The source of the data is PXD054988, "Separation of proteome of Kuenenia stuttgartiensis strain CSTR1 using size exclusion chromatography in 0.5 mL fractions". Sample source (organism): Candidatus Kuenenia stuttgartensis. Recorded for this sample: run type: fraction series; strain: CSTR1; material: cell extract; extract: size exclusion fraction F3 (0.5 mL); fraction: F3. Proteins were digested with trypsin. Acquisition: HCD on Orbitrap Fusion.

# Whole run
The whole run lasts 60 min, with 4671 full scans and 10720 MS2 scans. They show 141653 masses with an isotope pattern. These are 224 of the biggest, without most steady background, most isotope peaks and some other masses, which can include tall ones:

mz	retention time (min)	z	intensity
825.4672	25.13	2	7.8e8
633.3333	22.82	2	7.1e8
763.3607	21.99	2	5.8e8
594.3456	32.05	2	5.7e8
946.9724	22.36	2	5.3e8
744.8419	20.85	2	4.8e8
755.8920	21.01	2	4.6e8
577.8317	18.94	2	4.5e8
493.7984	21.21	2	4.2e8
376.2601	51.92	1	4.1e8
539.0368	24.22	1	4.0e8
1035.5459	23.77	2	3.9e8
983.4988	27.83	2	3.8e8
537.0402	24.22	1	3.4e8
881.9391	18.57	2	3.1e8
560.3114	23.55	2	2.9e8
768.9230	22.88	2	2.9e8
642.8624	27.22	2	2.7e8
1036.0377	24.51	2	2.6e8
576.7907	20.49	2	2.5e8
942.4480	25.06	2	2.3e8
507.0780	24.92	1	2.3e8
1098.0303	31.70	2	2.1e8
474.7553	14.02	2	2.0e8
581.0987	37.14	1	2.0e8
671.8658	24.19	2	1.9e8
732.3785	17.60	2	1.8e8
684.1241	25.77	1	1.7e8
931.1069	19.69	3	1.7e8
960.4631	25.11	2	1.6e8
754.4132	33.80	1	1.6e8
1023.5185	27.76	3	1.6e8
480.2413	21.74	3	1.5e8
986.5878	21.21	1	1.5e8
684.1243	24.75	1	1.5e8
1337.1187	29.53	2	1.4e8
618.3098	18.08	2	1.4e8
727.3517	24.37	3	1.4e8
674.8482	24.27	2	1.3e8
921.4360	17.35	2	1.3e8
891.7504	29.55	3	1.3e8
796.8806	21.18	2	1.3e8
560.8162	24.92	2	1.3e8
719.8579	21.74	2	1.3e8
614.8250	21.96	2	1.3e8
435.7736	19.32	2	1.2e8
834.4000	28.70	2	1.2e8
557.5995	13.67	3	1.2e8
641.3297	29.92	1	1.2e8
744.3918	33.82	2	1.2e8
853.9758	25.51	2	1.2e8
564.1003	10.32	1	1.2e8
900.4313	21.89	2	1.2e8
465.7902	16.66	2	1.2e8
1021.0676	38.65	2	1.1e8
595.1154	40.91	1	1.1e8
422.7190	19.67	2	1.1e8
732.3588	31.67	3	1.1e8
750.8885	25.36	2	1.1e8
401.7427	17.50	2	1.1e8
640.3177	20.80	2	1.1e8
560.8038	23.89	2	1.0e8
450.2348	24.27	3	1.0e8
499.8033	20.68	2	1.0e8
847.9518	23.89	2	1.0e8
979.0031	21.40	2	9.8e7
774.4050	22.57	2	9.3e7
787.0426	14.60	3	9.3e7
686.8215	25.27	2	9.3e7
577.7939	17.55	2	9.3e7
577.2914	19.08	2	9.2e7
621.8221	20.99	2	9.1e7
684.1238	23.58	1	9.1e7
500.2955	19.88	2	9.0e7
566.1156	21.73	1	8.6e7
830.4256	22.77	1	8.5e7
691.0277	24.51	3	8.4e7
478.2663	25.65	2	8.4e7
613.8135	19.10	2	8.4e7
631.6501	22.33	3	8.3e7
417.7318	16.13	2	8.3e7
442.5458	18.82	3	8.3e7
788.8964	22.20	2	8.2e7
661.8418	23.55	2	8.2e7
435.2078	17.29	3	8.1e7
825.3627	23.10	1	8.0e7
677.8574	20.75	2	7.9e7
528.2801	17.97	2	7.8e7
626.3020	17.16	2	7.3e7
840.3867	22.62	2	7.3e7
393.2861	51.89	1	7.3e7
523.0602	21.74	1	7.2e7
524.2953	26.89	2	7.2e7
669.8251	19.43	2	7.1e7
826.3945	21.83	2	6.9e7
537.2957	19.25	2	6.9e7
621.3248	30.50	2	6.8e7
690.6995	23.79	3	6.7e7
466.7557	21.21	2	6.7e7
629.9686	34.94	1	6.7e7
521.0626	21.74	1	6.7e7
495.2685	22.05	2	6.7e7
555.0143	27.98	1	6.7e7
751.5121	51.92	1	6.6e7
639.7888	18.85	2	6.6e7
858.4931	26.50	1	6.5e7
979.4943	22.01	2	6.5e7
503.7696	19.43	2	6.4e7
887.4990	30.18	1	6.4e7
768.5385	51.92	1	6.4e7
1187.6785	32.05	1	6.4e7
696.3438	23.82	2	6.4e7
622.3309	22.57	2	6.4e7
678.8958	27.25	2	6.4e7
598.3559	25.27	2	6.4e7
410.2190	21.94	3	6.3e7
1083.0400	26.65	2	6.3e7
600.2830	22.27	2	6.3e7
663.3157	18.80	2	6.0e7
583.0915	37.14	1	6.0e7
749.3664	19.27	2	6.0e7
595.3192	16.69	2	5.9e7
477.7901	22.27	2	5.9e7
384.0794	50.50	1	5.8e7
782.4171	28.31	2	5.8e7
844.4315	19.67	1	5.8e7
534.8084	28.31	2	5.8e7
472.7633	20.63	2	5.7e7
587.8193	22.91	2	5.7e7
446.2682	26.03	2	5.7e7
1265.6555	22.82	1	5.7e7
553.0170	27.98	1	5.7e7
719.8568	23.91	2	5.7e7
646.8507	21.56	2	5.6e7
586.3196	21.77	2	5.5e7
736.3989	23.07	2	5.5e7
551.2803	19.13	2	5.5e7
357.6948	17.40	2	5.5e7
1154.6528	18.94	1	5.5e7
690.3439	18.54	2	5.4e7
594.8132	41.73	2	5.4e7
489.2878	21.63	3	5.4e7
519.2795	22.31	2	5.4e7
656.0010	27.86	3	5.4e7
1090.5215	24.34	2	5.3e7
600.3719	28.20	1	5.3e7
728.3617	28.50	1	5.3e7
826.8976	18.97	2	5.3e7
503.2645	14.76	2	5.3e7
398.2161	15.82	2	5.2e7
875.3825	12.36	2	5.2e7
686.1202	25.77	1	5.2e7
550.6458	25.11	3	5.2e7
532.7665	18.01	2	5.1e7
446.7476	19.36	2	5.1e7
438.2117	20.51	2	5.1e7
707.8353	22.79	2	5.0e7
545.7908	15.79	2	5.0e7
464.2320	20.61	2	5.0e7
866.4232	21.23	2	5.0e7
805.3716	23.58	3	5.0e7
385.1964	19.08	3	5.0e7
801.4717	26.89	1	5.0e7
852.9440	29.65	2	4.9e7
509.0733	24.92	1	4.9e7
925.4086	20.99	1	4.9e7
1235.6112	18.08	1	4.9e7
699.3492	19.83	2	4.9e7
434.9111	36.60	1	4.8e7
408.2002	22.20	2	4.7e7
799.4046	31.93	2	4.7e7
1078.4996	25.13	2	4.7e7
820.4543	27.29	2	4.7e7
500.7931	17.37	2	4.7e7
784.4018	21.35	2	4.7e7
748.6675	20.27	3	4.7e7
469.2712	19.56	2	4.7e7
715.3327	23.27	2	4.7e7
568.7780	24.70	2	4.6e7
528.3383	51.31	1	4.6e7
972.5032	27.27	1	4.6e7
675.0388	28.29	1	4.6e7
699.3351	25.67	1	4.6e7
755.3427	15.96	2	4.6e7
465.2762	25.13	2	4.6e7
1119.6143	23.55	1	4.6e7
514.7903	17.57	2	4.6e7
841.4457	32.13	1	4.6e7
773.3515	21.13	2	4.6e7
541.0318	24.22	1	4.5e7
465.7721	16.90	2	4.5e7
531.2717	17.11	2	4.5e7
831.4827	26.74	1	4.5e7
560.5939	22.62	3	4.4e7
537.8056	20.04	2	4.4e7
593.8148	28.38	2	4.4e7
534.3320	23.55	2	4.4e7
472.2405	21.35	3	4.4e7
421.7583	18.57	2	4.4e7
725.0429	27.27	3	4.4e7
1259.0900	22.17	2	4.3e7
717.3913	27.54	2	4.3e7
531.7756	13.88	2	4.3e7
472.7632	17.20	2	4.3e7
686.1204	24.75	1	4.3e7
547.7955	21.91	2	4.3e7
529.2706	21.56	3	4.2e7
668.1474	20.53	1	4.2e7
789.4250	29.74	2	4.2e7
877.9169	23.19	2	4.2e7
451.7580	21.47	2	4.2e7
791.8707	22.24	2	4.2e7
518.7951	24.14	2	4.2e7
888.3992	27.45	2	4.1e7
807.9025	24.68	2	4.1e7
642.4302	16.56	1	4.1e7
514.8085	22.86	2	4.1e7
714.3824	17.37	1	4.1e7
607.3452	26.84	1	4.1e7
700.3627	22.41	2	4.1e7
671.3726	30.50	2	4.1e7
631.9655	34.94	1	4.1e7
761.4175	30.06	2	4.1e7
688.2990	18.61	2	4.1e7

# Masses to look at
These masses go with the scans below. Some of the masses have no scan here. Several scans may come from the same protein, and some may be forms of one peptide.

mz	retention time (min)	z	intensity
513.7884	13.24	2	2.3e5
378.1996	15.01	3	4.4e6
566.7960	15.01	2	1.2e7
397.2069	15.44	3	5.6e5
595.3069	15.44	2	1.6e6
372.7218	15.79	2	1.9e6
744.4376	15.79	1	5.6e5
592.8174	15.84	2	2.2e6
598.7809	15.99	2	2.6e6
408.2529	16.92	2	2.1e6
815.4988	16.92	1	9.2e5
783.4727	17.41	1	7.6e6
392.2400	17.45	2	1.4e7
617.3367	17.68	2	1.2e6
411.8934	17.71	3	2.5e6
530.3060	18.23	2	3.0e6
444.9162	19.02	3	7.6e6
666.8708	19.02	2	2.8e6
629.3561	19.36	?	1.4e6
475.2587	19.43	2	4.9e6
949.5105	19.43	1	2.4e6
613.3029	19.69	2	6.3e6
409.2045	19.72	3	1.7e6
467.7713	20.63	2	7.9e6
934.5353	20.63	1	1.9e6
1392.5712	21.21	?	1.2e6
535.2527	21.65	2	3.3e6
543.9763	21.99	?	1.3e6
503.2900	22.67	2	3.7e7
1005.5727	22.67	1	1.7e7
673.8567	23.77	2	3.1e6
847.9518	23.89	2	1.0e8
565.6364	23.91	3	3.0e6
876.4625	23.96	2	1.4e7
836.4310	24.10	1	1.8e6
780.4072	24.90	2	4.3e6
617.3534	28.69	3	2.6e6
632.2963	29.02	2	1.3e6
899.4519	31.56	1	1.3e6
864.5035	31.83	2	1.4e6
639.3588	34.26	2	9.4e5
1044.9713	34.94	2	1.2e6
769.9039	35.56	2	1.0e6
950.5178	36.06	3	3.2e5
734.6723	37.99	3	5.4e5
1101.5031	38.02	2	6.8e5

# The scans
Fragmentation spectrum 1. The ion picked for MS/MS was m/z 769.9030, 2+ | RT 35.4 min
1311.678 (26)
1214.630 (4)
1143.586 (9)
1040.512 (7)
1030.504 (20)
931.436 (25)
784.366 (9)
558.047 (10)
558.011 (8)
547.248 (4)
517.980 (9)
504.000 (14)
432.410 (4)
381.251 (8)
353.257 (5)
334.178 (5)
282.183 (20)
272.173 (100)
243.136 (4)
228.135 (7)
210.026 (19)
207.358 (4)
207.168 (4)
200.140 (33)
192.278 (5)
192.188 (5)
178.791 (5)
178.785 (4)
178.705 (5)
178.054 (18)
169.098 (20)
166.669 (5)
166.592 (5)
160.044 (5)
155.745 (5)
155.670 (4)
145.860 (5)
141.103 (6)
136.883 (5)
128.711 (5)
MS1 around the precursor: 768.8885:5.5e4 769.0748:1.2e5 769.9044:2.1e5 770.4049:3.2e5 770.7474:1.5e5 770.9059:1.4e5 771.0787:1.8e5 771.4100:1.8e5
Likeliest peptide: NIPAIVFSYFDPR
Confidence: 0.99
Alternative assignments: none in contention
Explained peaks: y2 (272.173); a2 (200.140); y11 (1311.678); y7 (931.436); internal-IPA (282.183); internal-PA (169.098); y8 (1030.504); y9 (1143.586); y6 (784.366); internal-PAIV (381.251); b2 (228.135); internal-PA-CO (141.103); internal-VFS (334.178); y10 (1214.630)

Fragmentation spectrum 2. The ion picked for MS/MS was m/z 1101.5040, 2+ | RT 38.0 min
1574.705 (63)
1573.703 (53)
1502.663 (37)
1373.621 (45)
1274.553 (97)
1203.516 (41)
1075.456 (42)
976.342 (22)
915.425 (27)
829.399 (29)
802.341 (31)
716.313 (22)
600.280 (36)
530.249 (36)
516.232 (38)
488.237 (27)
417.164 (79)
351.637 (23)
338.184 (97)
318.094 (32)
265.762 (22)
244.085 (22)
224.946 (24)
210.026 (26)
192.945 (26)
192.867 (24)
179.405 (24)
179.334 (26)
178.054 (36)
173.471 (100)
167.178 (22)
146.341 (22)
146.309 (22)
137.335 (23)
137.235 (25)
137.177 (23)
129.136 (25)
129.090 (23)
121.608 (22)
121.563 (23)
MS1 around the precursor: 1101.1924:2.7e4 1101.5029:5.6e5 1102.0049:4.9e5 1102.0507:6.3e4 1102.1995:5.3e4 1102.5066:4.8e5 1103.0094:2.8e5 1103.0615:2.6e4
Likeliest peptide: VSDDVIAEVAQC(+57.02)LSDFDYR
Confidence: 0.99
Alternative assignments: none in contention
Explained peaks: y10 (1274.553); y2 (338.184); b4 (417.164); y13 isotope (1574.705); y13 (1573.703); y11 (1373.621); y8 (1075.456); y9 (1203.516); b5 (516.232); y12 (1502.663); y4 (600.280); internal-SDD (318.094); y6 (802.341); b8 (829.399); a5 (488.237); y7 (915.425)

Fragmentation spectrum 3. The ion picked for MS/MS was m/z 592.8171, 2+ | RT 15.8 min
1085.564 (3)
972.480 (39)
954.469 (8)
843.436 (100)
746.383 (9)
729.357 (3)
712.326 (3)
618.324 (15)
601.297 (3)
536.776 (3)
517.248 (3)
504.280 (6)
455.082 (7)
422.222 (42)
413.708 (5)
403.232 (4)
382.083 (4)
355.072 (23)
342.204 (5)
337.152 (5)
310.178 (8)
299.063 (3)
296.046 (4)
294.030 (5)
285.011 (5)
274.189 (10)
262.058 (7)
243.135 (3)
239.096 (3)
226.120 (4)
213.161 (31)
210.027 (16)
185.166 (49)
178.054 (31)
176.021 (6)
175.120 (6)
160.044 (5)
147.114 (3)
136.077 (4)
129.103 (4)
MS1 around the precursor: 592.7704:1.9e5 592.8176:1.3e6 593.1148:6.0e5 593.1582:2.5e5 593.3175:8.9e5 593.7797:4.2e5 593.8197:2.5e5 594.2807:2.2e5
Likeliest peptide: VIEPQNTEVR
Confidence: 0.99
Alternative assignments: none in contention
Explained peaks: y7 (843.436); a2 (185.166); y7²⁺ (422.222); y8 (972.480); b2 (213.161); y5 (618.324); y2 (274.189); y6 (746.383); y8-H2O (954.469); y4 (504.280); y1 (175.120); y7-NH3²⁺ (413.708); b3 (342.204); internal-PQ (226.120); y3 (403.232); y5-NH3 (601.297); y6-NH3 (729.357); internal-IE (243.135); y9 (1085.564)

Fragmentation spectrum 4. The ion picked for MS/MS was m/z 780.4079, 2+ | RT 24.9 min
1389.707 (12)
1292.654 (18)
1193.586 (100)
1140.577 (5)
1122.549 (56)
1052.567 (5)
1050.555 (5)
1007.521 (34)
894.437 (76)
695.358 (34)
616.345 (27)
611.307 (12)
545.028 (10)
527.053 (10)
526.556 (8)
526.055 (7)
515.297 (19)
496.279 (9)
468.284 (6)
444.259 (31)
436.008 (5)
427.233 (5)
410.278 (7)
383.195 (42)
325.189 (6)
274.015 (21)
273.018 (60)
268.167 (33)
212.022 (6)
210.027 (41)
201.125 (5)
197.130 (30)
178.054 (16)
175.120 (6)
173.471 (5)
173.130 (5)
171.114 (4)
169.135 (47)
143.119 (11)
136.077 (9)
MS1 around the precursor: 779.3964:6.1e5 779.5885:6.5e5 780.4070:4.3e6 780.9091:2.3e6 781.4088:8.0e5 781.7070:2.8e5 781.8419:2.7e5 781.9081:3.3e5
Likeliest peptide: GLPVADIDYTAPATR
Confidence: 0.99
Alternative assignments: none in contention
Explained peaks: y11 (1193.586); y8 (894.437); y10 (1122.549); internal-PV-CO (169.135); internal-PVAD (383.195); y13²⁺ (695.358); y9 (1007.521); b3 (268.167); y4 (444.259); internal-PV (197.130); y6 (616.345); y5 (515.297); y12 (1292.654); y13 (1389.707); internal-PVADID (611.307); a2 (143.119); imm. Y (136.077); internal-PVADI (496.279); y1 (175.120); y4-NH3 (427.233); b2 (171.114)

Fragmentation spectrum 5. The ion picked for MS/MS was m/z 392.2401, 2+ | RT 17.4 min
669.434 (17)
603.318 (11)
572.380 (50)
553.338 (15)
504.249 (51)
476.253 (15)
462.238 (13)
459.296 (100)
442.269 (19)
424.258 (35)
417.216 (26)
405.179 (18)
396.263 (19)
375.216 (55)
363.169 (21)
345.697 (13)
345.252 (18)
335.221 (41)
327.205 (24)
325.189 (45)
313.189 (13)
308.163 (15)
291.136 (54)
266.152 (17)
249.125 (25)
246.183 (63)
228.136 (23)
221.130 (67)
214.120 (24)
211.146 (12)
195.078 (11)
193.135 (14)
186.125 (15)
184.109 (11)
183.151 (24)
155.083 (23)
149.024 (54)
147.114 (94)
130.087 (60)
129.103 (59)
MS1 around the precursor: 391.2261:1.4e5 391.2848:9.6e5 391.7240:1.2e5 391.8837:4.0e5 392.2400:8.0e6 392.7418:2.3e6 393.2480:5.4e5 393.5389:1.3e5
Likeliest peptide: NPLNVVK
Confidence: 0.99
Alternative assignments: none in contention
Explained peaks: y4 (459.296); y1 (147.114); y2 (246.183); y1-NH3 (130.087); y1-H2O (129.103); y5 (572.380); b3 (325.189); y6²⁺ (335.221); internal-PLNV (424.258); internal-NV (214.120); internal-LNV (327.205); internal-PL-CO (183.151); internal-LN (228.136); y4-NH3 (442.269); y3 (345.252); y6 (669.434); b3-NH3 (308.163); internal-NV-CO (186.125); internal-NVV (313.189); internal-PL (211.146); b2-NH3 (195.078); a2 (184.109)

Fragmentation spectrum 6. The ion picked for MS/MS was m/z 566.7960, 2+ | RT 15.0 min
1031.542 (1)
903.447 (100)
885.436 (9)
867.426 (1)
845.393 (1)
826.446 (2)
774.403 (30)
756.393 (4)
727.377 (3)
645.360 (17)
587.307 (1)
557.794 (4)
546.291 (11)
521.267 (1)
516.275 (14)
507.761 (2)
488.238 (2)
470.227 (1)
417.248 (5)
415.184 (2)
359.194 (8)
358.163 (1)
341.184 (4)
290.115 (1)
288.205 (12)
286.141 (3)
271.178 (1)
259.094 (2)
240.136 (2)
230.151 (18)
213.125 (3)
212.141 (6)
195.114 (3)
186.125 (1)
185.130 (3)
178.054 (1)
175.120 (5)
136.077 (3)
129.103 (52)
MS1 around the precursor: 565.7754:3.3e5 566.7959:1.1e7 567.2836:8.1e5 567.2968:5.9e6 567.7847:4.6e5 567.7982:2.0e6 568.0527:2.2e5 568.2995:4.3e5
Likeliest peptide: TKEEVEELR
Confidence: 0.99
Alternative assignments: none in contention
Explained peaks: y7 (903.447); y6 (774.403); b2 (230.151); y5 (645.360); y8²⁺ (516.275); y2 (288.205); y4 (546.291); y7-H2O (885.436); b3 (359.194); b2-H2O (212.141); y1 (175.120); y3 (417.248); precursor-H2O²⁺ (557.794); b3-H2O (341.184); y6-H2O (756.393); b2-NH3 (213.125); y8-NH3²⁺ (507.761); b4 (488.238); internal-EE (259.094); internal-EEV (358.163); b5 (587.307); y8 (1031.542); b7 (845.393); y2-NH3 (271.178); b4-H2O (470.227)

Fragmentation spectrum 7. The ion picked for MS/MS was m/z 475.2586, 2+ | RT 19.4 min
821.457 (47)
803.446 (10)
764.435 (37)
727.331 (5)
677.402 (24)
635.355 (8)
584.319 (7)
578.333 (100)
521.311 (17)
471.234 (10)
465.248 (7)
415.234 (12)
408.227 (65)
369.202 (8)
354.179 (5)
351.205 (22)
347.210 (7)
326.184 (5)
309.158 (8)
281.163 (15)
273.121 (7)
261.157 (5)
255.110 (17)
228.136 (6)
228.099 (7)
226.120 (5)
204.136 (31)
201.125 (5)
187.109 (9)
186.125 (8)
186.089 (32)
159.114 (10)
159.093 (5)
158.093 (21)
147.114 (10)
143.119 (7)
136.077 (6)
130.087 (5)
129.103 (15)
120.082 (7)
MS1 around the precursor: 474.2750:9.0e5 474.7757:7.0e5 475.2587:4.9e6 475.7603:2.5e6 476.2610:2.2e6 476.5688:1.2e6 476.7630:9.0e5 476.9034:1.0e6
Likeliest peptide: (+57.02)-AGSVGIGFGK
Confidence: 0.85
Alternative assignments: none in contention
Explained peaks: y6 (578.333); y4 (408.227); y9 (821.457); y8 (764.435); b2 (186.089); y2 (204.136); y7 (677.402); y3 (351.205); a2 (158.093); y5 (521.311); b3-H2O (255.110); y1-H2O (129.103); y9-H2O (803.446); y1 (147.114); y2-NH3 (187.109); y2-H2O (186.125); b3 (273.121); imm. F (120.082); internal-GIG (228.136); y5²⁺ (261.157); y1-NH3 (130.087); b4-H2O (354.179)

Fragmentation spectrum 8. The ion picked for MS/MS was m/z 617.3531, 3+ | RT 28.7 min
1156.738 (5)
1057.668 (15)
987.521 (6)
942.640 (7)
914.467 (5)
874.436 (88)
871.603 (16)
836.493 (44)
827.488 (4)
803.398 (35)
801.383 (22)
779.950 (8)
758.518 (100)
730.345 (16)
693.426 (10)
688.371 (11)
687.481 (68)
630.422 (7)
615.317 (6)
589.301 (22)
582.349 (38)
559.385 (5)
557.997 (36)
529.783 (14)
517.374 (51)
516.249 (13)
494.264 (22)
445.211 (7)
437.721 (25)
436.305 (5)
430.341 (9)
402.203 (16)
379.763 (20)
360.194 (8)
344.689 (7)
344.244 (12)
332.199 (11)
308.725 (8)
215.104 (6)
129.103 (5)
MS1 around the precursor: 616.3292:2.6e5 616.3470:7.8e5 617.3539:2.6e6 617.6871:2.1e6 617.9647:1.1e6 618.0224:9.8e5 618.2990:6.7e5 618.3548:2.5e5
Likeliest peptide: no reliable match

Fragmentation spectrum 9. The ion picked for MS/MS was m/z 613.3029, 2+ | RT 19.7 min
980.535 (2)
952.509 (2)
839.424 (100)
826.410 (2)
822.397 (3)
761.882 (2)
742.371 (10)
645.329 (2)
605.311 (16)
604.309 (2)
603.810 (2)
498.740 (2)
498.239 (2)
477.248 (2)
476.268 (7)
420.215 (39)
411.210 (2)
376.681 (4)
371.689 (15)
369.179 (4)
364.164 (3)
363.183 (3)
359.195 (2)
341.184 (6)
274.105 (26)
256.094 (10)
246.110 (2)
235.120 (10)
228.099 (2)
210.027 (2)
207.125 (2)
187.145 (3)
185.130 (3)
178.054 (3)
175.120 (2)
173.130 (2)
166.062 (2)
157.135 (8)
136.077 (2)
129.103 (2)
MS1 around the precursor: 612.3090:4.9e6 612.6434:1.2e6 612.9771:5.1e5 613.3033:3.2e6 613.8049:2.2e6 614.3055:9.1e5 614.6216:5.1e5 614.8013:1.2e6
Likeliest peptide: GDTIPHEIMGR
Confidence: 0.99
Alternative assignments: none in contention
Explained peaks: y7 (839.424); y7²⁺ (420.215); b3 (274.105); y5 (605.311); y6²⁺ (371.689); internal-PH (235.120); y6 (742.371); b3-H2O (256.094); y4 (476.268); b4-H2O (369.179); y7-NH3 (822.397); internal-PHE (364.164); y3 (363.183); y7-H2O²⁺ (411.210); a3 (246.110); internal-PH-CO (207.125); y1 (175.120); y8 (952.509); internal-IPHE (477.248)

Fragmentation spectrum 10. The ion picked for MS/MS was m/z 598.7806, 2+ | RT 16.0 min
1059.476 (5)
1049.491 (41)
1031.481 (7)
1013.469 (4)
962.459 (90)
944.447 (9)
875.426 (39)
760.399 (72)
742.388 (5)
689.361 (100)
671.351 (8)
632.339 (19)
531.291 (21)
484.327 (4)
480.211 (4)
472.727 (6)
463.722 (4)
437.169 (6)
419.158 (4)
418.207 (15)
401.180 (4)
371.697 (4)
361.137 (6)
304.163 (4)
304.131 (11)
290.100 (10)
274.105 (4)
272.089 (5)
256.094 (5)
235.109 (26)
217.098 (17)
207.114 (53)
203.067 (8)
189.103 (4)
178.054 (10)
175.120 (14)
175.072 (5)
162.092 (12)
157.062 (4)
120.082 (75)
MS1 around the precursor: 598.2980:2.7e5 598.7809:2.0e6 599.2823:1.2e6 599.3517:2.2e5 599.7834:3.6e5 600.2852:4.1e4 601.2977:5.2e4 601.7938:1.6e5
Likeliest peptide: FSSDAGTINER
Confidence: 0.99
Alternative assignments: none in contention
Explained peaks: y6 (689.361); y9 (962.459); imm. F (120.082); y7 (760.399); a2 (207.114); y10 (1049.491); y8 (875.426); b2 (235.109); y4 (531.291); y5 (632.339); b2-H2O (217.098); y3 (418.207); y1 (175.120); b3-H2O (304.131); internal-SSD (290.100); y9-H2O (944.447); internal-SD (203.067); y6-H2O (671.351); y10-H2O (1031.481); y9-H2O²⁺ (472.727); b4 (437.169); internal-SSDA (361.137); internal-SDA-H2O (256.094); internal-SSD-H2O (272.089); internal-SS (175.072); y7-H2O (742.388); y3-NH3 (401.180); internal-SDA (274.105); internal-SS-H2O (157.062); y2 (304.163); b4-H2O (419.158); y7-H2O²⁺ (371.697)

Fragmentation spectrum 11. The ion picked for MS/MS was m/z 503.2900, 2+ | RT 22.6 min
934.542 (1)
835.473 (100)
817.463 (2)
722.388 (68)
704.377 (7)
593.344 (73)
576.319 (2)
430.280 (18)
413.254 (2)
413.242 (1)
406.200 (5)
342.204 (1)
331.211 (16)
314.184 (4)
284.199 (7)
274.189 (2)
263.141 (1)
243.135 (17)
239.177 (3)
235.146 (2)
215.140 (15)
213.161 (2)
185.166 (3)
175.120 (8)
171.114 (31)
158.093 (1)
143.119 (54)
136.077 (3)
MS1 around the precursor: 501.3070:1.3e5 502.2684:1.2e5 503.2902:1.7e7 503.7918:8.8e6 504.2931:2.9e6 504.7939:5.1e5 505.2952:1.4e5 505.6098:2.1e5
Likeliest peptide: AVLEYVGVR
Confidence: 0.99
Alternative assignments: none in contention
Explained peaks: y7 (835.473); y5 (593.344); y6 (722.388); a2 (143.119); b2 (171.114); y4 (430.280); internal-LE (243.135); y3 (331.211); internal-LE-CO (215.140); y1 (175.120); y6-H2O (704.377); b3 (284.199); internal-LEY (406.200); y3-NH3 (314.184); imm. Y (136.077); internal-VL-CO (185.166); y5-NH3 (576.319); y4-NH3 (413.254); internal-YV-CO (235.146); y7-H2O (817.463); internal-VL (213.161); y2 (274.189); y1-NH3 (158.093); b4 (413.242); internal-YV (263.141); y8 (934.542); internal-VLE (342.204)

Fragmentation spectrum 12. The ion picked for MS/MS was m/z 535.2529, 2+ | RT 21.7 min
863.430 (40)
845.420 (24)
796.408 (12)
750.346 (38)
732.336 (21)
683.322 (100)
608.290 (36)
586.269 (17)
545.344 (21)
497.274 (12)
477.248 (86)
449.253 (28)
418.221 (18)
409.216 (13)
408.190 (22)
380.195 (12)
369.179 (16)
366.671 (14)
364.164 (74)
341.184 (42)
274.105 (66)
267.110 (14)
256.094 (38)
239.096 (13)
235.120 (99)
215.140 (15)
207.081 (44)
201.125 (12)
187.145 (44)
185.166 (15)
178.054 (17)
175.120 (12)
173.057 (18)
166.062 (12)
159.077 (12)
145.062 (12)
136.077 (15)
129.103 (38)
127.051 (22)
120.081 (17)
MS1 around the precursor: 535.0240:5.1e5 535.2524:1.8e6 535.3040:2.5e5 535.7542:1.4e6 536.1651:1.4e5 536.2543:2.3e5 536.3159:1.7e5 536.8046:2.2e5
Compared with scan 9, this peptide measures about 156.10 Da lighter. Recurring here: scan 9's b3. Moved by the same mass: scan 9's y3 to 207.081 (y2 here), y6 to 586.269 (y5 here), y7 to 683.322 (y6 here), y8 to 796.408 (y7 here).
Likeliest peptide: GDTIPHEIMG
Confidence: 0.99
Alternative assignments: none in contention
Explained peaks: y6 (683.322); internal-IPHE (477.248); internal-PHE (364.164); b3 (274.105); y2 (207.081); b8 (863.430); b7 (750.346); b3-H2O (256.094); internal-PHEIM (608.290); internal-TIPH (449.253); b8-H2O (845.420); b7-H2O (732.336); b2 (173.057); y5 (586.269); b4-H2O (369.179); b7-H2O²⁺ (366.671); internal-HEI (380.195); y7 (796.408); a2 (145.062)

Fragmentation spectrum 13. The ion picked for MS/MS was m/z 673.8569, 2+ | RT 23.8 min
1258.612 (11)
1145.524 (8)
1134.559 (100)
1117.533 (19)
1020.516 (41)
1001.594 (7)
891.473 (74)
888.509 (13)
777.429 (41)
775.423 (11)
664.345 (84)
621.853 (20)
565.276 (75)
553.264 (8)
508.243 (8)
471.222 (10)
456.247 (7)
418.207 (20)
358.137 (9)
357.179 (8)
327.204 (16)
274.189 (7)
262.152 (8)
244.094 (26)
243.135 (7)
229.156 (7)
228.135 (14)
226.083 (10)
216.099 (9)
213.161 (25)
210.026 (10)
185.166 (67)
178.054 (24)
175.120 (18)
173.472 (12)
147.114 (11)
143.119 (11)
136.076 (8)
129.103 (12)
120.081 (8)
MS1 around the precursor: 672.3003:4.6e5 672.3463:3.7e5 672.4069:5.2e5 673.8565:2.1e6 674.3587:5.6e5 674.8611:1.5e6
Likeliest peptide: VLNENLVFNER
Confidence: 0.99
Alternative assignments: none in contention
Explained peaks: y9 (1134.559); y5 (664.345); y4 (565.276); y7 (891.473); a2 (185.166); y6 (777.429); y8 (1020.516); internal-NE (244.094); b2 (213.161); y3 (418.207); y9-NH3 (1117.533); y1 (175.120); b3 (327.204); internal-LN (228.135); internal-NE-H2O (226.083); internal-LNEN (471.222); internal-NEN (358.137); internal-NE-CO (216.099); b5-NH3 (553.264); internal-LNE (357.179); imm. F (120.081); b4 (456.247)

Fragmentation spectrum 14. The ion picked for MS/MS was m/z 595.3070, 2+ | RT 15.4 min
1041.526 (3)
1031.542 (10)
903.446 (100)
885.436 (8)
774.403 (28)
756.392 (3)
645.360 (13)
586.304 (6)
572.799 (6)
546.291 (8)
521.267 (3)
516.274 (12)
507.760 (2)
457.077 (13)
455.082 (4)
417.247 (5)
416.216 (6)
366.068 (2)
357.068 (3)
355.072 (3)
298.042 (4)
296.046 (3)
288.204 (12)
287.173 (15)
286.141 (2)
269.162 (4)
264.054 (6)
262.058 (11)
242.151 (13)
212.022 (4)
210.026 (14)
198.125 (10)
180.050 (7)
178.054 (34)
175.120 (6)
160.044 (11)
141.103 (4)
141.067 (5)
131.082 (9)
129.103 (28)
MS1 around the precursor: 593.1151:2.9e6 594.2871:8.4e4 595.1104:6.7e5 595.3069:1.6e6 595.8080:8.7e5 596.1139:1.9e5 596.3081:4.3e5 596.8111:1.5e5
Against scan 6, this peptide measures about 57.02 Da heavier. Recurring here: that scan's y2, y3, y4, y5, y6, y7, y8 and y8²⁺. Shifted by that mass: scan 6's b2 to 287.173, b3 to 416.216.
Likeliest peptide: (+57.02)-TKEEVEELR
Confidence: 0.85
Alternative assignments: none in contention
Explained peaks: y7 (903.446); y6 (774.403); b2 (287.173); y5 (645.360); y8²⁺ (516.274); y2 (288.204); y8 (1031.542); a1 (131.082); y4 (546.291); y7-H2O (885.436); y1 (175.120); b3 (416.216); precursor-H2O²⁺ (586.304); y3 (417.247); b2-H2O (269.162); y6-H2O (756.392); y8-NH3²⁺ (507.760)

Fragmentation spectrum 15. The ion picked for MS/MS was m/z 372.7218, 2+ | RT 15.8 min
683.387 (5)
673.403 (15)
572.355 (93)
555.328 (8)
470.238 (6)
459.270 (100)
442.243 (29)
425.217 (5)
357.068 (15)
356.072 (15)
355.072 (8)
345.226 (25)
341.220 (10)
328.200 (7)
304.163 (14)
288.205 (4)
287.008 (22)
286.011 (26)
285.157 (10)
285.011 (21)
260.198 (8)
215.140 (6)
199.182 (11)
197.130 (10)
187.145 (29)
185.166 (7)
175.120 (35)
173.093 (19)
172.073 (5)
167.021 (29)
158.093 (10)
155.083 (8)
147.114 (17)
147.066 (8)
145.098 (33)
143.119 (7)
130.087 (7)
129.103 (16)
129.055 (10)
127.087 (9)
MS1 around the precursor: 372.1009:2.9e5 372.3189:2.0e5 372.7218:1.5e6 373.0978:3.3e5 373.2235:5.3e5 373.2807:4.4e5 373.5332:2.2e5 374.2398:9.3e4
Likeliest peptide: ATLNGLR
Confidence: 0.99
Alternative assignments: none in contention
Explained peaks: y4 (459.270); y5 (572.355); y1 (175.120); a2 (145.098); y4-NH3 (442.243); internal-TL-CO (187.145); y3 (345.226); b2 (173.093); y6 (673.403); y1-NH3 (158.093); internal-LNG (285.157); internal-TL-H2O (197.130); y5-NH3 (555.328); b2-H2O (155.083); y3-NH3 (328.200); internal-TL (215.140); internal-NG (172.073); y2 (288.205)

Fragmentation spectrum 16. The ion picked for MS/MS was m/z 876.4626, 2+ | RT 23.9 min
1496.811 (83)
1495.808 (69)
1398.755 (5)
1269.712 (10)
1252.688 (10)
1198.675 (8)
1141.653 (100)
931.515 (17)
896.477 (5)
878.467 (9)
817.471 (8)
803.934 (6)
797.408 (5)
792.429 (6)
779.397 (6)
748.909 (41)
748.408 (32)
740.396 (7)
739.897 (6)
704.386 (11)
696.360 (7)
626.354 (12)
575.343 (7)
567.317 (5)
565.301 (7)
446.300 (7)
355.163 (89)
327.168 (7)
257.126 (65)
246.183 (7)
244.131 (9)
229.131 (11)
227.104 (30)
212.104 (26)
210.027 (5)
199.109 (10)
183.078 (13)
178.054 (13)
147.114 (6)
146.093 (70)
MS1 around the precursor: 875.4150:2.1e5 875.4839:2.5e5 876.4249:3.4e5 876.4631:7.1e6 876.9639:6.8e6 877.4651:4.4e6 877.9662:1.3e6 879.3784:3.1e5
Likeliest peptide: (+57.02)-AQPEQPINLEETVVK
Confidence: 0.65
Alternative assignments: none in contention
Explained peaks: y10 (1141.653); internal-QPE (355.163); y13 isotope (1496.811); y13 (1495.808); b2 (257.126); y13²⁺ isotope (748.909); y13²⁺ (748.408); internal-PE (227.104); y8 (931.515); y11-H2O²⁺ (626.354); y6 (704.386); a2 (229.131); y11 (1269.712); y11-NH3 (1252.688); internal-PE-CO (199.109); y7 (817.471); y2 (246.183); y13-NH3²⁺ isotope (740.396); internal-PINLEE (696.360); y4 (446.300); internal-PEQPI (565.301); y5 (575.343); y13-NH3²⁺ (739.897); y1 (147.114); internal-PINLE (567.317); y12 (1398.755)

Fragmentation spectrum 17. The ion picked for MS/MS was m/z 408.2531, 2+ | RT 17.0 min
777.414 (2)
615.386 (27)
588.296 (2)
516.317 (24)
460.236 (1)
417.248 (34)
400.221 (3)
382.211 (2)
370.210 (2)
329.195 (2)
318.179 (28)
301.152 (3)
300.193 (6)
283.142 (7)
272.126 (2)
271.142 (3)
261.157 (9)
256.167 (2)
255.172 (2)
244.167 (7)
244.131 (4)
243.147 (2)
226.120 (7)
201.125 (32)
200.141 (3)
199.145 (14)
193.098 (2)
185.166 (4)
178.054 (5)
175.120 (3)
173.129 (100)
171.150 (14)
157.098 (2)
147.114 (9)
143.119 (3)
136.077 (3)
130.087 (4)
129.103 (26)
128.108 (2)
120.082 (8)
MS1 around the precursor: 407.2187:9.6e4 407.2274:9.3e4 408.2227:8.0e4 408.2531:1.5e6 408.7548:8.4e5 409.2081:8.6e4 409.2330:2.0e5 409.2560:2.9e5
Likeliest peptide: SLVVVGNK
Confidence: 0.99
Alternative assignments: none in contention
Explained peaks: a2 (173.129); y4 (417.248); b2 (201.125); y3 (318.179); y6 (615.386); y1-H2O (129.103); y5 (516.317); internal-VV-CO (171.150); internal-VV (199.145); y1 (147.114); y2 (261.157); b3 (300.193); y2-NH3 (244.131); y1-NH3 (130.087); y3-NH3 (301.152); y4-NH3 (400.221); internal-VGN (271.142); internal-VVG (256.167); internal-VVGN (370.210); y2-H2O (243.147); internal-VG (157.098)

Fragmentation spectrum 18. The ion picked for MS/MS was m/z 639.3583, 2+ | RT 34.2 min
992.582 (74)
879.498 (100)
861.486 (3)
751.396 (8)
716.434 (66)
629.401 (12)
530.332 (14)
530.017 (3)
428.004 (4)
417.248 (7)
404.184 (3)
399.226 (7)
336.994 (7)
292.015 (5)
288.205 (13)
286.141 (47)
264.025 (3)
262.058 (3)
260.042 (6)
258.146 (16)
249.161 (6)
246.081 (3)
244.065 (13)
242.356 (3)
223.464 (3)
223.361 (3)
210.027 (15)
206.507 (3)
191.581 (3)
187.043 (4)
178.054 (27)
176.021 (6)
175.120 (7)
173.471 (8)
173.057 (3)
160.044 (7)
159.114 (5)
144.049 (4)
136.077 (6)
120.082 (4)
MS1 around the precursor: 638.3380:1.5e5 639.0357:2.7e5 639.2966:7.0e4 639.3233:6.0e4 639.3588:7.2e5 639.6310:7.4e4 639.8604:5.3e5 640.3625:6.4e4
Likeliest peptide: DGILYSVLELR
Confidence: 0.99
Alternative assignments: none in contention
Explained peaks: y7 (879.498); y8 (992.582); y6 (716.434); b3 (286.141); a3 (258.146); y4 (530.332); y2 (288.205); y5 (629.401); y1 (175.120); b4 (399.226); y3 (417.248); imm. Y (136.077); b2 (173.057)

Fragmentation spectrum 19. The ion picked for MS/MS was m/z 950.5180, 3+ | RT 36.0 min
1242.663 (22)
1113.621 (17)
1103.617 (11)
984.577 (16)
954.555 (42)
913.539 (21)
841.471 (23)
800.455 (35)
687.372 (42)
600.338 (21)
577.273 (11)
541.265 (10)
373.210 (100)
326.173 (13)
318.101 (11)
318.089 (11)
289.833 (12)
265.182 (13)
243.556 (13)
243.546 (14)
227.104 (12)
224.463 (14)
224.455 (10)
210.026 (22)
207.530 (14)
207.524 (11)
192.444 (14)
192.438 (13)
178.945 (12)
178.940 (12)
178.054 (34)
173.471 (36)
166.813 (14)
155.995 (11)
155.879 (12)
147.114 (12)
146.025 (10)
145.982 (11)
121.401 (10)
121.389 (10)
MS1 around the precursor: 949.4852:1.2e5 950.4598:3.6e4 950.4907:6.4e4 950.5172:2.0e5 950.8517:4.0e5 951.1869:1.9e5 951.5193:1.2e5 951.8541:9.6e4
Likeliest peptide: LKEIDEILPVESGAIEEAILSGGIPEK
Confidence: 0.90
Alternative assignments: none in contention
Explained peaks: y3 (373.210); b8 (954.555); y7 (687.372); y8 (800.455); b7 (841.471); y12 (1242.663); y6 (600.338); y9 (913.539); y11 (1113.621); y10 (984.577); internal-PVE (326.173); internal-PE (227.104); y1 (147.114); internal-PVESGA (541.265)

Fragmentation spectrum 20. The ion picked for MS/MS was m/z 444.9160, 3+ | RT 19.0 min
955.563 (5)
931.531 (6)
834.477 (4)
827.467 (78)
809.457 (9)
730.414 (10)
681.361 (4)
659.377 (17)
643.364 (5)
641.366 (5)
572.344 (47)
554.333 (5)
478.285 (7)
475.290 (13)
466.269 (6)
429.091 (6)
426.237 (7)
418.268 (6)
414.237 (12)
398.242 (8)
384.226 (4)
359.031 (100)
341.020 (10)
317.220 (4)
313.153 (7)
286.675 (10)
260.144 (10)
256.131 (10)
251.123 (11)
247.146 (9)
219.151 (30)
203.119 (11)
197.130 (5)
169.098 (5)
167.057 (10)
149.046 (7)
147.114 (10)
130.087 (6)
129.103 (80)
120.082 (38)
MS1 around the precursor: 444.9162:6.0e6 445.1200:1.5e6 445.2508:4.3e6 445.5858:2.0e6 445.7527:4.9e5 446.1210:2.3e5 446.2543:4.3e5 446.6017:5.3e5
Likeliest peptide: VFMKPASPGTGIK
Confidence: 0.99
Alternative assignments: none in contention
Explained peaks: y1-H2O (129.103); y9 (827.467); y6 (572.344); imm. F (120.082); a2 (219.151); y7 (659.377); y5 (475.290); y9²⁺ (414.237); y6²⁺ (286.675); y8 (730.414); y1 (147.114); internal-MK (260.144); internal-PAS (256.131); b2 (247.146); y9-H2O (809.457); y10²⁺ (478.285); internal-PGTGI (426.237); internal-ASPG (313.153); y1-NH3 (130.087); y4 (418.268); internal-PA (169.098); y10 (955.563); y6-H2O (554.333); y7-H2O (641.366); y3 (317.220); internal-KPAS (384.226)

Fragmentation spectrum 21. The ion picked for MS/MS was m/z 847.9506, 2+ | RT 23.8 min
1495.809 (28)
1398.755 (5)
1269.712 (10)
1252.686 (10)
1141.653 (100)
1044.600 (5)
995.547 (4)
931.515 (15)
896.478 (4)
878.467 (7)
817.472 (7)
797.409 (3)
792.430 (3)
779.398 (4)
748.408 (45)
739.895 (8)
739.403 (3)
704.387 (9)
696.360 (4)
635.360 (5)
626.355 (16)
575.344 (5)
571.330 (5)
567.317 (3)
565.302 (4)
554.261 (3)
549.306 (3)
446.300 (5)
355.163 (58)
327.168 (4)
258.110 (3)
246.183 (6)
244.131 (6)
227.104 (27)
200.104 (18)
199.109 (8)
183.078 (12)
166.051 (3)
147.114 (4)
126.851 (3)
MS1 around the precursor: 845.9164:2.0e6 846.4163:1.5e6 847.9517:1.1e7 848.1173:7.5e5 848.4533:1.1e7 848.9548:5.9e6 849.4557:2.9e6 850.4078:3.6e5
Likeliest peptide: AQPEQPINLEETVVK
Confidence: 0.99
Alternative assignments: none in contention
Explained peaks: y10 (1141.653); internal-QPE (355.163); y13²⁺ (748.408); y13 (1495.809); internal-PE (227.104); b2 (200.104); y11-H2O²⁺ (626.355); y8 (931.515); b2-NH3 (183.078); y11 (1269.712); y11-NH3 (1252.686); y6 (704.387); internal-PE-CO (199.109); y13-NH3²⁺ (739.895); y7 (817.472); y2 (246.183); y10²⁺ (571.330); y5 (575.344); y9 (1044.600); y12 (1398.755); y11²⁺ (635.360); y4 (446.300); y1 (147.114); internal-PEQPI (565.302); internal-PINLEE (696.360); internal-PINLE (567.317); b5 (554.261); internal-EQ (258.110); y13-H2O²⁺ (739.403)

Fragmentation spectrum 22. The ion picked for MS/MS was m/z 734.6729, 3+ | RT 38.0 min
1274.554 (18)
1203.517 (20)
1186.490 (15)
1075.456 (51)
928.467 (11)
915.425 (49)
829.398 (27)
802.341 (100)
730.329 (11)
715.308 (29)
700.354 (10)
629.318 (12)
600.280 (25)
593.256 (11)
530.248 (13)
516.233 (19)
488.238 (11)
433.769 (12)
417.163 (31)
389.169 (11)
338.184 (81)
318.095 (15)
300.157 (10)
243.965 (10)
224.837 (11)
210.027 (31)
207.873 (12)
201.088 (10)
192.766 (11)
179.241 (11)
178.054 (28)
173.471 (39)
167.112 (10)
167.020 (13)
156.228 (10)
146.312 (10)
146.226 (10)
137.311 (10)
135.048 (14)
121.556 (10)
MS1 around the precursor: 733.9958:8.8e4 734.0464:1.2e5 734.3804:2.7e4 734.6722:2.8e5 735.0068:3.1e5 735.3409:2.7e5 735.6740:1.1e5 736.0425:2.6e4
The same neutral mass as scan 2, in a different charge state and at about the same time. Recurring here: scan 2's b8, y2, y4, y6, y7, y8, y9 and y10.
Likeliest peptide: VSDDVIAEVAQC(+57.02)LSDFDYR
Confidence: 0.99
Alternative assignments: none in contention
Explained peaks: y6 (802.341); y2 (338.184); y8 (1075.456); y7 (915.425); b4 (417.163); y5 (715.308); b8 (829.398); y4 (600.280); y9 (1203.517); b5 (516.233); y10 (1274.554); y9-NH3 (1186.490); internal-SDD (318.095); b6 (629.318); a4 (389.169); a5 (488.238); b9 (928.467); y9-H2O²⁺ (593.256); internal-AEV (300.157); internal-AE (201.088); b7 (700.354)

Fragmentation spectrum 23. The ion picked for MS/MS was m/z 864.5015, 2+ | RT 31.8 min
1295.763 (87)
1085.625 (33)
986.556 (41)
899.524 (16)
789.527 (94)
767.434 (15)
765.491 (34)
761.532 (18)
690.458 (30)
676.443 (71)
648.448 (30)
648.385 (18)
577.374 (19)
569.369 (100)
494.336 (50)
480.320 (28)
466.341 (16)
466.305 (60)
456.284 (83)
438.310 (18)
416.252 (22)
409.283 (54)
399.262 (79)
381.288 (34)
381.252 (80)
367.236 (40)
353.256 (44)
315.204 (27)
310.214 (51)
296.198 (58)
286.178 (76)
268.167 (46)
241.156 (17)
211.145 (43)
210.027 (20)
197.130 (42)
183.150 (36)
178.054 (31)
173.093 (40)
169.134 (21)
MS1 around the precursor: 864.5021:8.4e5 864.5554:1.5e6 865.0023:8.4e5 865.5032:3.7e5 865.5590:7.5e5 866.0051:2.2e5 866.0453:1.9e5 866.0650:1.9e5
Likeliest peptide: TAIFPIVSGELAITPAK
Confidence: 0.99
Alternative assignments: none in contention
Explained peaks: y13 (1295.763); internal-LAIT (399.262); b3 (286.178); internal-PIV (310.214); b3-H2O (268.167); y10 (986.556); b2 (173.093); y11 (1085.625); y3 (315.204); y4 (416.252); y13²⁺ (648.385); y9 (899.524)

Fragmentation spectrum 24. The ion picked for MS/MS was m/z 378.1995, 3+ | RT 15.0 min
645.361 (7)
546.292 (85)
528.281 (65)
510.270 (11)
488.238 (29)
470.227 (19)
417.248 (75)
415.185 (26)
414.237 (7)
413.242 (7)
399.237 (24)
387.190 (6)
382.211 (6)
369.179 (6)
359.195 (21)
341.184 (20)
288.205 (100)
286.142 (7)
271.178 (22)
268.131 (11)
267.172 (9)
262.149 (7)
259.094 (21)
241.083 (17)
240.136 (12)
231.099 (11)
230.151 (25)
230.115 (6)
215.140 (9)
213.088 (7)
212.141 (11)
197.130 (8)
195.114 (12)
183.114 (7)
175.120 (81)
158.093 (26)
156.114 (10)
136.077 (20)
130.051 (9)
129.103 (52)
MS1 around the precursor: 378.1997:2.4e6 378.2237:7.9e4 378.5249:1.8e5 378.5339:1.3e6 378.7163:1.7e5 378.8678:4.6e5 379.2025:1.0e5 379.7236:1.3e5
The same neutral mass as scan 6, at another charge and at about the same time. Recurring here: scan 6's b2, b3, b4, y1, y2, y3, y4 and y5.
Likeliest peptide: TKEEVEELR
Confidence: 0.99
Alternative assignments: none in contention
Explained peaks: y2 (288.205); y4 (546.292); y1 (175.120); y3 (417.248); y4-H2O (528.281); b4 (488.238); y1-NH3 (158.093); b2 (230.151); y3-H2O (399.237); y2-NH3 (271.178); b3 (359.195); internal-EE (259.094); b3-H2O (341.184); b4-H2O (470.227); internal-EE-H2O (241.083); internal-EE-CO (231.099); b2-H2O (212.141); y5 (645.361); internal-KEE (387.190); internal-KEE-H2O (369.179)

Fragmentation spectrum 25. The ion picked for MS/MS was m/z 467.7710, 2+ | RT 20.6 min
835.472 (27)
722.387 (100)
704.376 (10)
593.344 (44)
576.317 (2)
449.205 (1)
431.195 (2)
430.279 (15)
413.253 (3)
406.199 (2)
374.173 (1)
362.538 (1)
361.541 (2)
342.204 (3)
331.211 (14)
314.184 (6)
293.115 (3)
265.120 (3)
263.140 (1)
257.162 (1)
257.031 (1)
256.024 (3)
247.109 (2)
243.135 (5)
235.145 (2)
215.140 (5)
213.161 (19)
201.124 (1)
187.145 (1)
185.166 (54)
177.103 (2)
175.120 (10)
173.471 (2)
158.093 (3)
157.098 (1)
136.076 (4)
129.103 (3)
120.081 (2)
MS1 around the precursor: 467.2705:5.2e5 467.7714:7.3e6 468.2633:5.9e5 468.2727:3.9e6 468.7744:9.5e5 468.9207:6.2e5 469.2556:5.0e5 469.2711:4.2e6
Compared with scan 11, this peptide measures about 71.04 Da lighter. Shared peaks include scan 11's y1, y3, y4, y5, y6 and y7. Moved by the same mass: scan 11's b3 to 213.161 (b2 here), b4 to 342.204 (b3 here).
Likeliest peptide: VLEYVGVR
Confidence: 0.99
Alternative assignments: none in contention
Explained peaks: y6 (722.387); a2 (185.166); y5 (593.344); y7 (835.472); b2 (213.161); y4 (430.279); y3 (331.211); y1 (175.120); y6-H2O (704.376); y3-NH3 (314.184); internal-LE-CO (215.140); internal-LE (243.135); imm. Y (136.076); b3 (342.204); internal-VG-CO (129.103); y4-NH3 (413.253); internal-EY (293.115); y1-NH3 (158.093); internal-EY-CO (265.120); internal-LEY (406.199); internal-YV-CO (235.145); y5-NH3 (576.317); y2-NH3 (257.162); internal-YV (263.140); internal-EYVG (449.205); internal-VG (157.098)

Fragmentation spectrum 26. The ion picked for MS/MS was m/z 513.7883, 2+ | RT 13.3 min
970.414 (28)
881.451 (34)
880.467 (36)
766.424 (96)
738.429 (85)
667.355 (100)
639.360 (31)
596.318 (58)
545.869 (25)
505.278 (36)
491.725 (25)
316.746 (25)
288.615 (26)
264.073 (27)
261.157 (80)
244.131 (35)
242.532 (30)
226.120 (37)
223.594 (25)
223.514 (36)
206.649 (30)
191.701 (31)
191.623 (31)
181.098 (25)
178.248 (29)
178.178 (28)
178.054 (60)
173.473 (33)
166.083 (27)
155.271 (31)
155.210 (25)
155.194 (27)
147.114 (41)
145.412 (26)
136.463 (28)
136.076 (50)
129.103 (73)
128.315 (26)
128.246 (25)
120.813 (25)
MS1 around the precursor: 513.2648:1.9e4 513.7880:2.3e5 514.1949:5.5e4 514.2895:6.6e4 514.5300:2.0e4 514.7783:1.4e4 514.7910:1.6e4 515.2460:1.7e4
Likeliest peptide: REVPNAVNK
Confidence: 0.98
Alternative assignments: none in contention
Explained peaks: b6 (667.355); b7 (766.424); a7 (738.429); y2 (261.157); y1-H2O (129.103); b5 (596.318); y1 (147.114); precursor-NH3²⁺ (505.278); b8 (880.467); y2-NH3 (244.131); a6 (639.360)

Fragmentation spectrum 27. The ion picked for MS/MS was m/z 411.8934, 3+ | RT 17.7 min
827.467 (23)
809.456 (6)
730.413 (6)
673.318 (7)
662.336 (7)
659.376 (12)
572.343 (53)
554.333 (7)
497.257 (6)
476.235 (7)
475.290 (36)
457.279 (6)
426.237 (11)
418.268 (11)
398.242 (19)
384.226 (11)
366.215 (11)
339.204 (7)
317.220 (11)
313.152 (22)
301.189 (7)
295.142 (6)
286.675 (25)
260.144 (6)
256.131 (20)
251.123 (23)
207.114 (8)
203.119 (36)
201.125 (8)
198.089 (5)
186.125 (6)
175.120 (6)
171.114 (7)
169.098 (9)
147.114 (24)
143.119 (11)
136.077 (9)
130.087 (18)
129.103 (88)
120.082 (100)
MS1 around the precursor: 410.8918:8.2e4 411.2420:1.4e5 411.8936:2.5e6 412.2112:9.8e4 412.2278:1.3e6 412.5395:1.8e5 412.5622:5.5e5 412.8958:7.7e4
Compared with scan 20, the neutral mass is about 99.07 Da lighter. The peaks in common include scan 20's y3, y4, y5, y6, y6²⁺, y7, y8 and y9.
Likeliest peptide: FMKPASPGTGIK
Confidence: 0.99
Alternative assignments: none in contention
Explained peaks: imm. F (120.082); y1-H2O (129.103); y6 (572.343); y5 (475.290); y6²⁺ (286.675); y1 (147.114); y9 (827.467); a2 (251.123); internal-ASPG (313.152); internal-PAS (256.131); y1-NH3 (130.087); y7 (659.376); y3 (317.220); y4 (418.268); internal-PGTGI (426.237); internal-KPAS (384.226); internal-GI-CO (143.119); internal-PA (169.098); y4-NH3²⁺ (201.125); y6-H2O (554.333); internal-GI (171.114); b6 (662.336); y9-H2O (809.456); internal-MK (260.144); y5-H2O (457.279); y8 (730.413)

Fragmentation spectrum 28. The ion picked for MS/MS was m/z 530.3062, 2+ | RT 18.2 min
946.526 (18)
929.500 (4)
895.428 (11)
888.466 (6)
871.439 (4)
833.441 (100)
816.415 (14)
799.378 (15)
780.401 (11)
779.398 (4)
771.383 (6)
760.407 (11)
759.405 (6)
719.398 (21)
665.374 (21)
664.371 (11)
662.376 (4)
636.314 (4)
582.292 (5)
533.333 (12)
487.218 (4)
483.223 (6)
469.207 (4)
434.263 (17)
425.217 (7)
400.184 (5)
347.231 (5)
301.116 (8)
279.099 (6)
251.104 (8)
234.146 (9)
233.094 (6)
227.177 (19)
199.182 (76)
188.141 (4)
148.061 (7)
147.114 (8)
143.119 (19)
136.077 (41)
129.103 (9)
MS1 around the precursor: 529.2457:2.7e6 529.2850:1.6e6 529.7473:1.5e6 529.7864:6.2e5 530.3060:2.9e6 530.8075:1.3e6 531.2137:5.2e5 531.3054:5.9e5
Likeliest peptide: IINGEVSISK
Confidence: 0.99
Alternative assignments: none in contention
Explained peaks: y8 (833.441); a2 (199.182); y7 (719.398); b2 (227.177); y9 (946.526); y4 (434.263); y8-NH3 (816.415); y5 (533.333); y2 (234.146); y1-H2O (129.103); internal-NGE (301.116); y1 (147.114); y3 (347.231); internal-NGEV (400.184); y9-NH3 (929.500); y6 (662.376)

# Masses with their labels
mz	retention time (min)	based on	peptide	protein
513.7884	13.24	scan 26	REVPNAVNK	rpsE
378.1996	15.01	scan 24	TKEEVEELR	rpsE
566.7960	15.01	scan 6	TKEEVEELR	rpsE
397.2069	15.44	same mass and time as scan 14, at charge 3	(+57.02)-TKEEVEELR	rpsE
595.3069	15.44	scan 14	(+57.02)-TKEEVEELR	rpsE
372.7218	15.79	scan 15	ATLNGLR	rpsE
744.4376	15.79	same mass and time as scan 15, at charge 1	ATLNGLR	rpsE
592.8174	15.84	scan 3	VIEPQNTEVR	BatD (Q1Q2F8)
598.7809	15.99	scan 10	FSSDAGTINER	BatD (Q1Q2F8)
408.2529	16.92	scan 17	SLVVVGNK	rpsE
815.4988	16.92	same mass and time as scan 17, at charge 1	SLVVVGNK	rpsE
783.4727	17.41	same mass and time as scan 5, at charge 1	NPLNVVK	rpsE
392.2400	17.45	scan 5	NPLNVVK	rpsE
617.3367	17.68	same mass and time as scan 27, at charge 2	FMKPASPGTGIK	rpsE
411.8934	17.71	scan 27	FMKPASPGTGIK	rpsE
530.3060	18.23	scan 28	IINGEVSISK	BatD (Q1Q2F8)
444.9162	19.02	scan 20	VFMKPASPGTGIK	rpsE
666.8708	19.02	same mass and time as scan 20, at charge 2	VFMKPASPGTGIK	rpsE
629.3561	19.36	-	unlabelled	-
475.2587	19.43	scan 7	(+57.02)-AGSVGIGFGK	rpsE
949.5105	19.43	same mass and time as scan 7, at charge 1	(+57.02)-AGSVGIGFGK	rpsE
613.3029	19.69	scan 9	GDTIPHEIMGR	rpsE
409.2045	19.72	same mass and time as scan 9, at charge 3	GDTIPHEIMGR	rpsE
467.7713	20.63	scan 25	VLEYVGVR	rpsE
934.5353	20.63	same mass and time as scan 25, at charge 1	VLEYVGVR	rpsE
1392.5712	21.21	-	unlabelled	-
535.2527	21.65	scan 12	GDTIPHEIMG	rpsE
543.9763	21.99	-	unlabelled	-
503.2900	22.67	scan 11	AVLEYVGVR	rpsE
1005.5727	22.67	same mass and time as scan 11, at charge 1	AVLEYVGVR	rpsE
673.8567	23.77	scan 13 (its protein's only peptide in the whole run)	VLNENLVFNER	rsrA (rests on one peptide)
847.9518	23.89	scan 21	AQPEQPINLEETVVK	rpsE
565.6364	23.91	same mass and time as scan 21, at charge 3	AQPEQPINLEETVVK	rpsE
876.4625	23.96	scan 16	(+57.02)-AQPEQPINLEETVVK (uncertain)	rpsE, if the peptide is right
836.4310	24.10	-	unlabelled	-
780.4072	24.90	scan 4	GLPVADIDYTAPATR	BatD (Q1Q2F8)
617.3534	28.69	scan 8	unlabelled	-
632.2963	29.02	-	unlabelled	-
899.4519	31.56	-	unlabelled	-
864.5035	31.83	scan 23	TAIFPIVSGELAITPAK	BatD (Q1Q2F8)
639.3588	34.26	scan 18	DGILYSVLELR	BatD (Q1Q2F8)
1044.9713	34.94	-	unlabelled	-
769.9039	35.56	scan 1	NIPAIVFSYFDPR	BatD (Q1Q2F8)
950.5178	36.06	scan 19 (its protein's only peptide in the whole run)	LKEIDEILPVESGAIEEAILSGGIPEK	Uncharacterized protein (Q1PZQ2) (rests on one peptide)
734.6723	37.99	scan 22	VSDDVIAEVAQC(+57.02)LSDFDYR	BatD (Q1Q2F8)
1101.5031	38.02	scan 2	VSDDVIAEVAQC(+57.02)LSDFDYR	BatD (Q1Q2F8)

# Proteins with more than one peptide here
- Scans 1, 2, 3, 4, 10, 18, 22, 23 and 28: 8 peptides of BatD (KsCSTR_19080, Q1Q2F8, Kuenenia stuttgartiensis). These scans cover residues 83-92, 175-189, 207-234, 376-398, 565-583 and 585-595 of its 613 residues.
- Scans 5, 6, 7, 9, 11, 12, 14, 15, 17, 20, 21, 24, 25, 26 and 27: 13 peptides of Small ribosomal subunit protein uS5 (rpsE, Q1Q159, Kuenenia stuttgartiensis). These scans cover residues 2-16, 34-51, 53-61, 77-87, 93-105, 112-120, 131-144 and 148-156 of its 161 residues. Scan 16 may belong here too.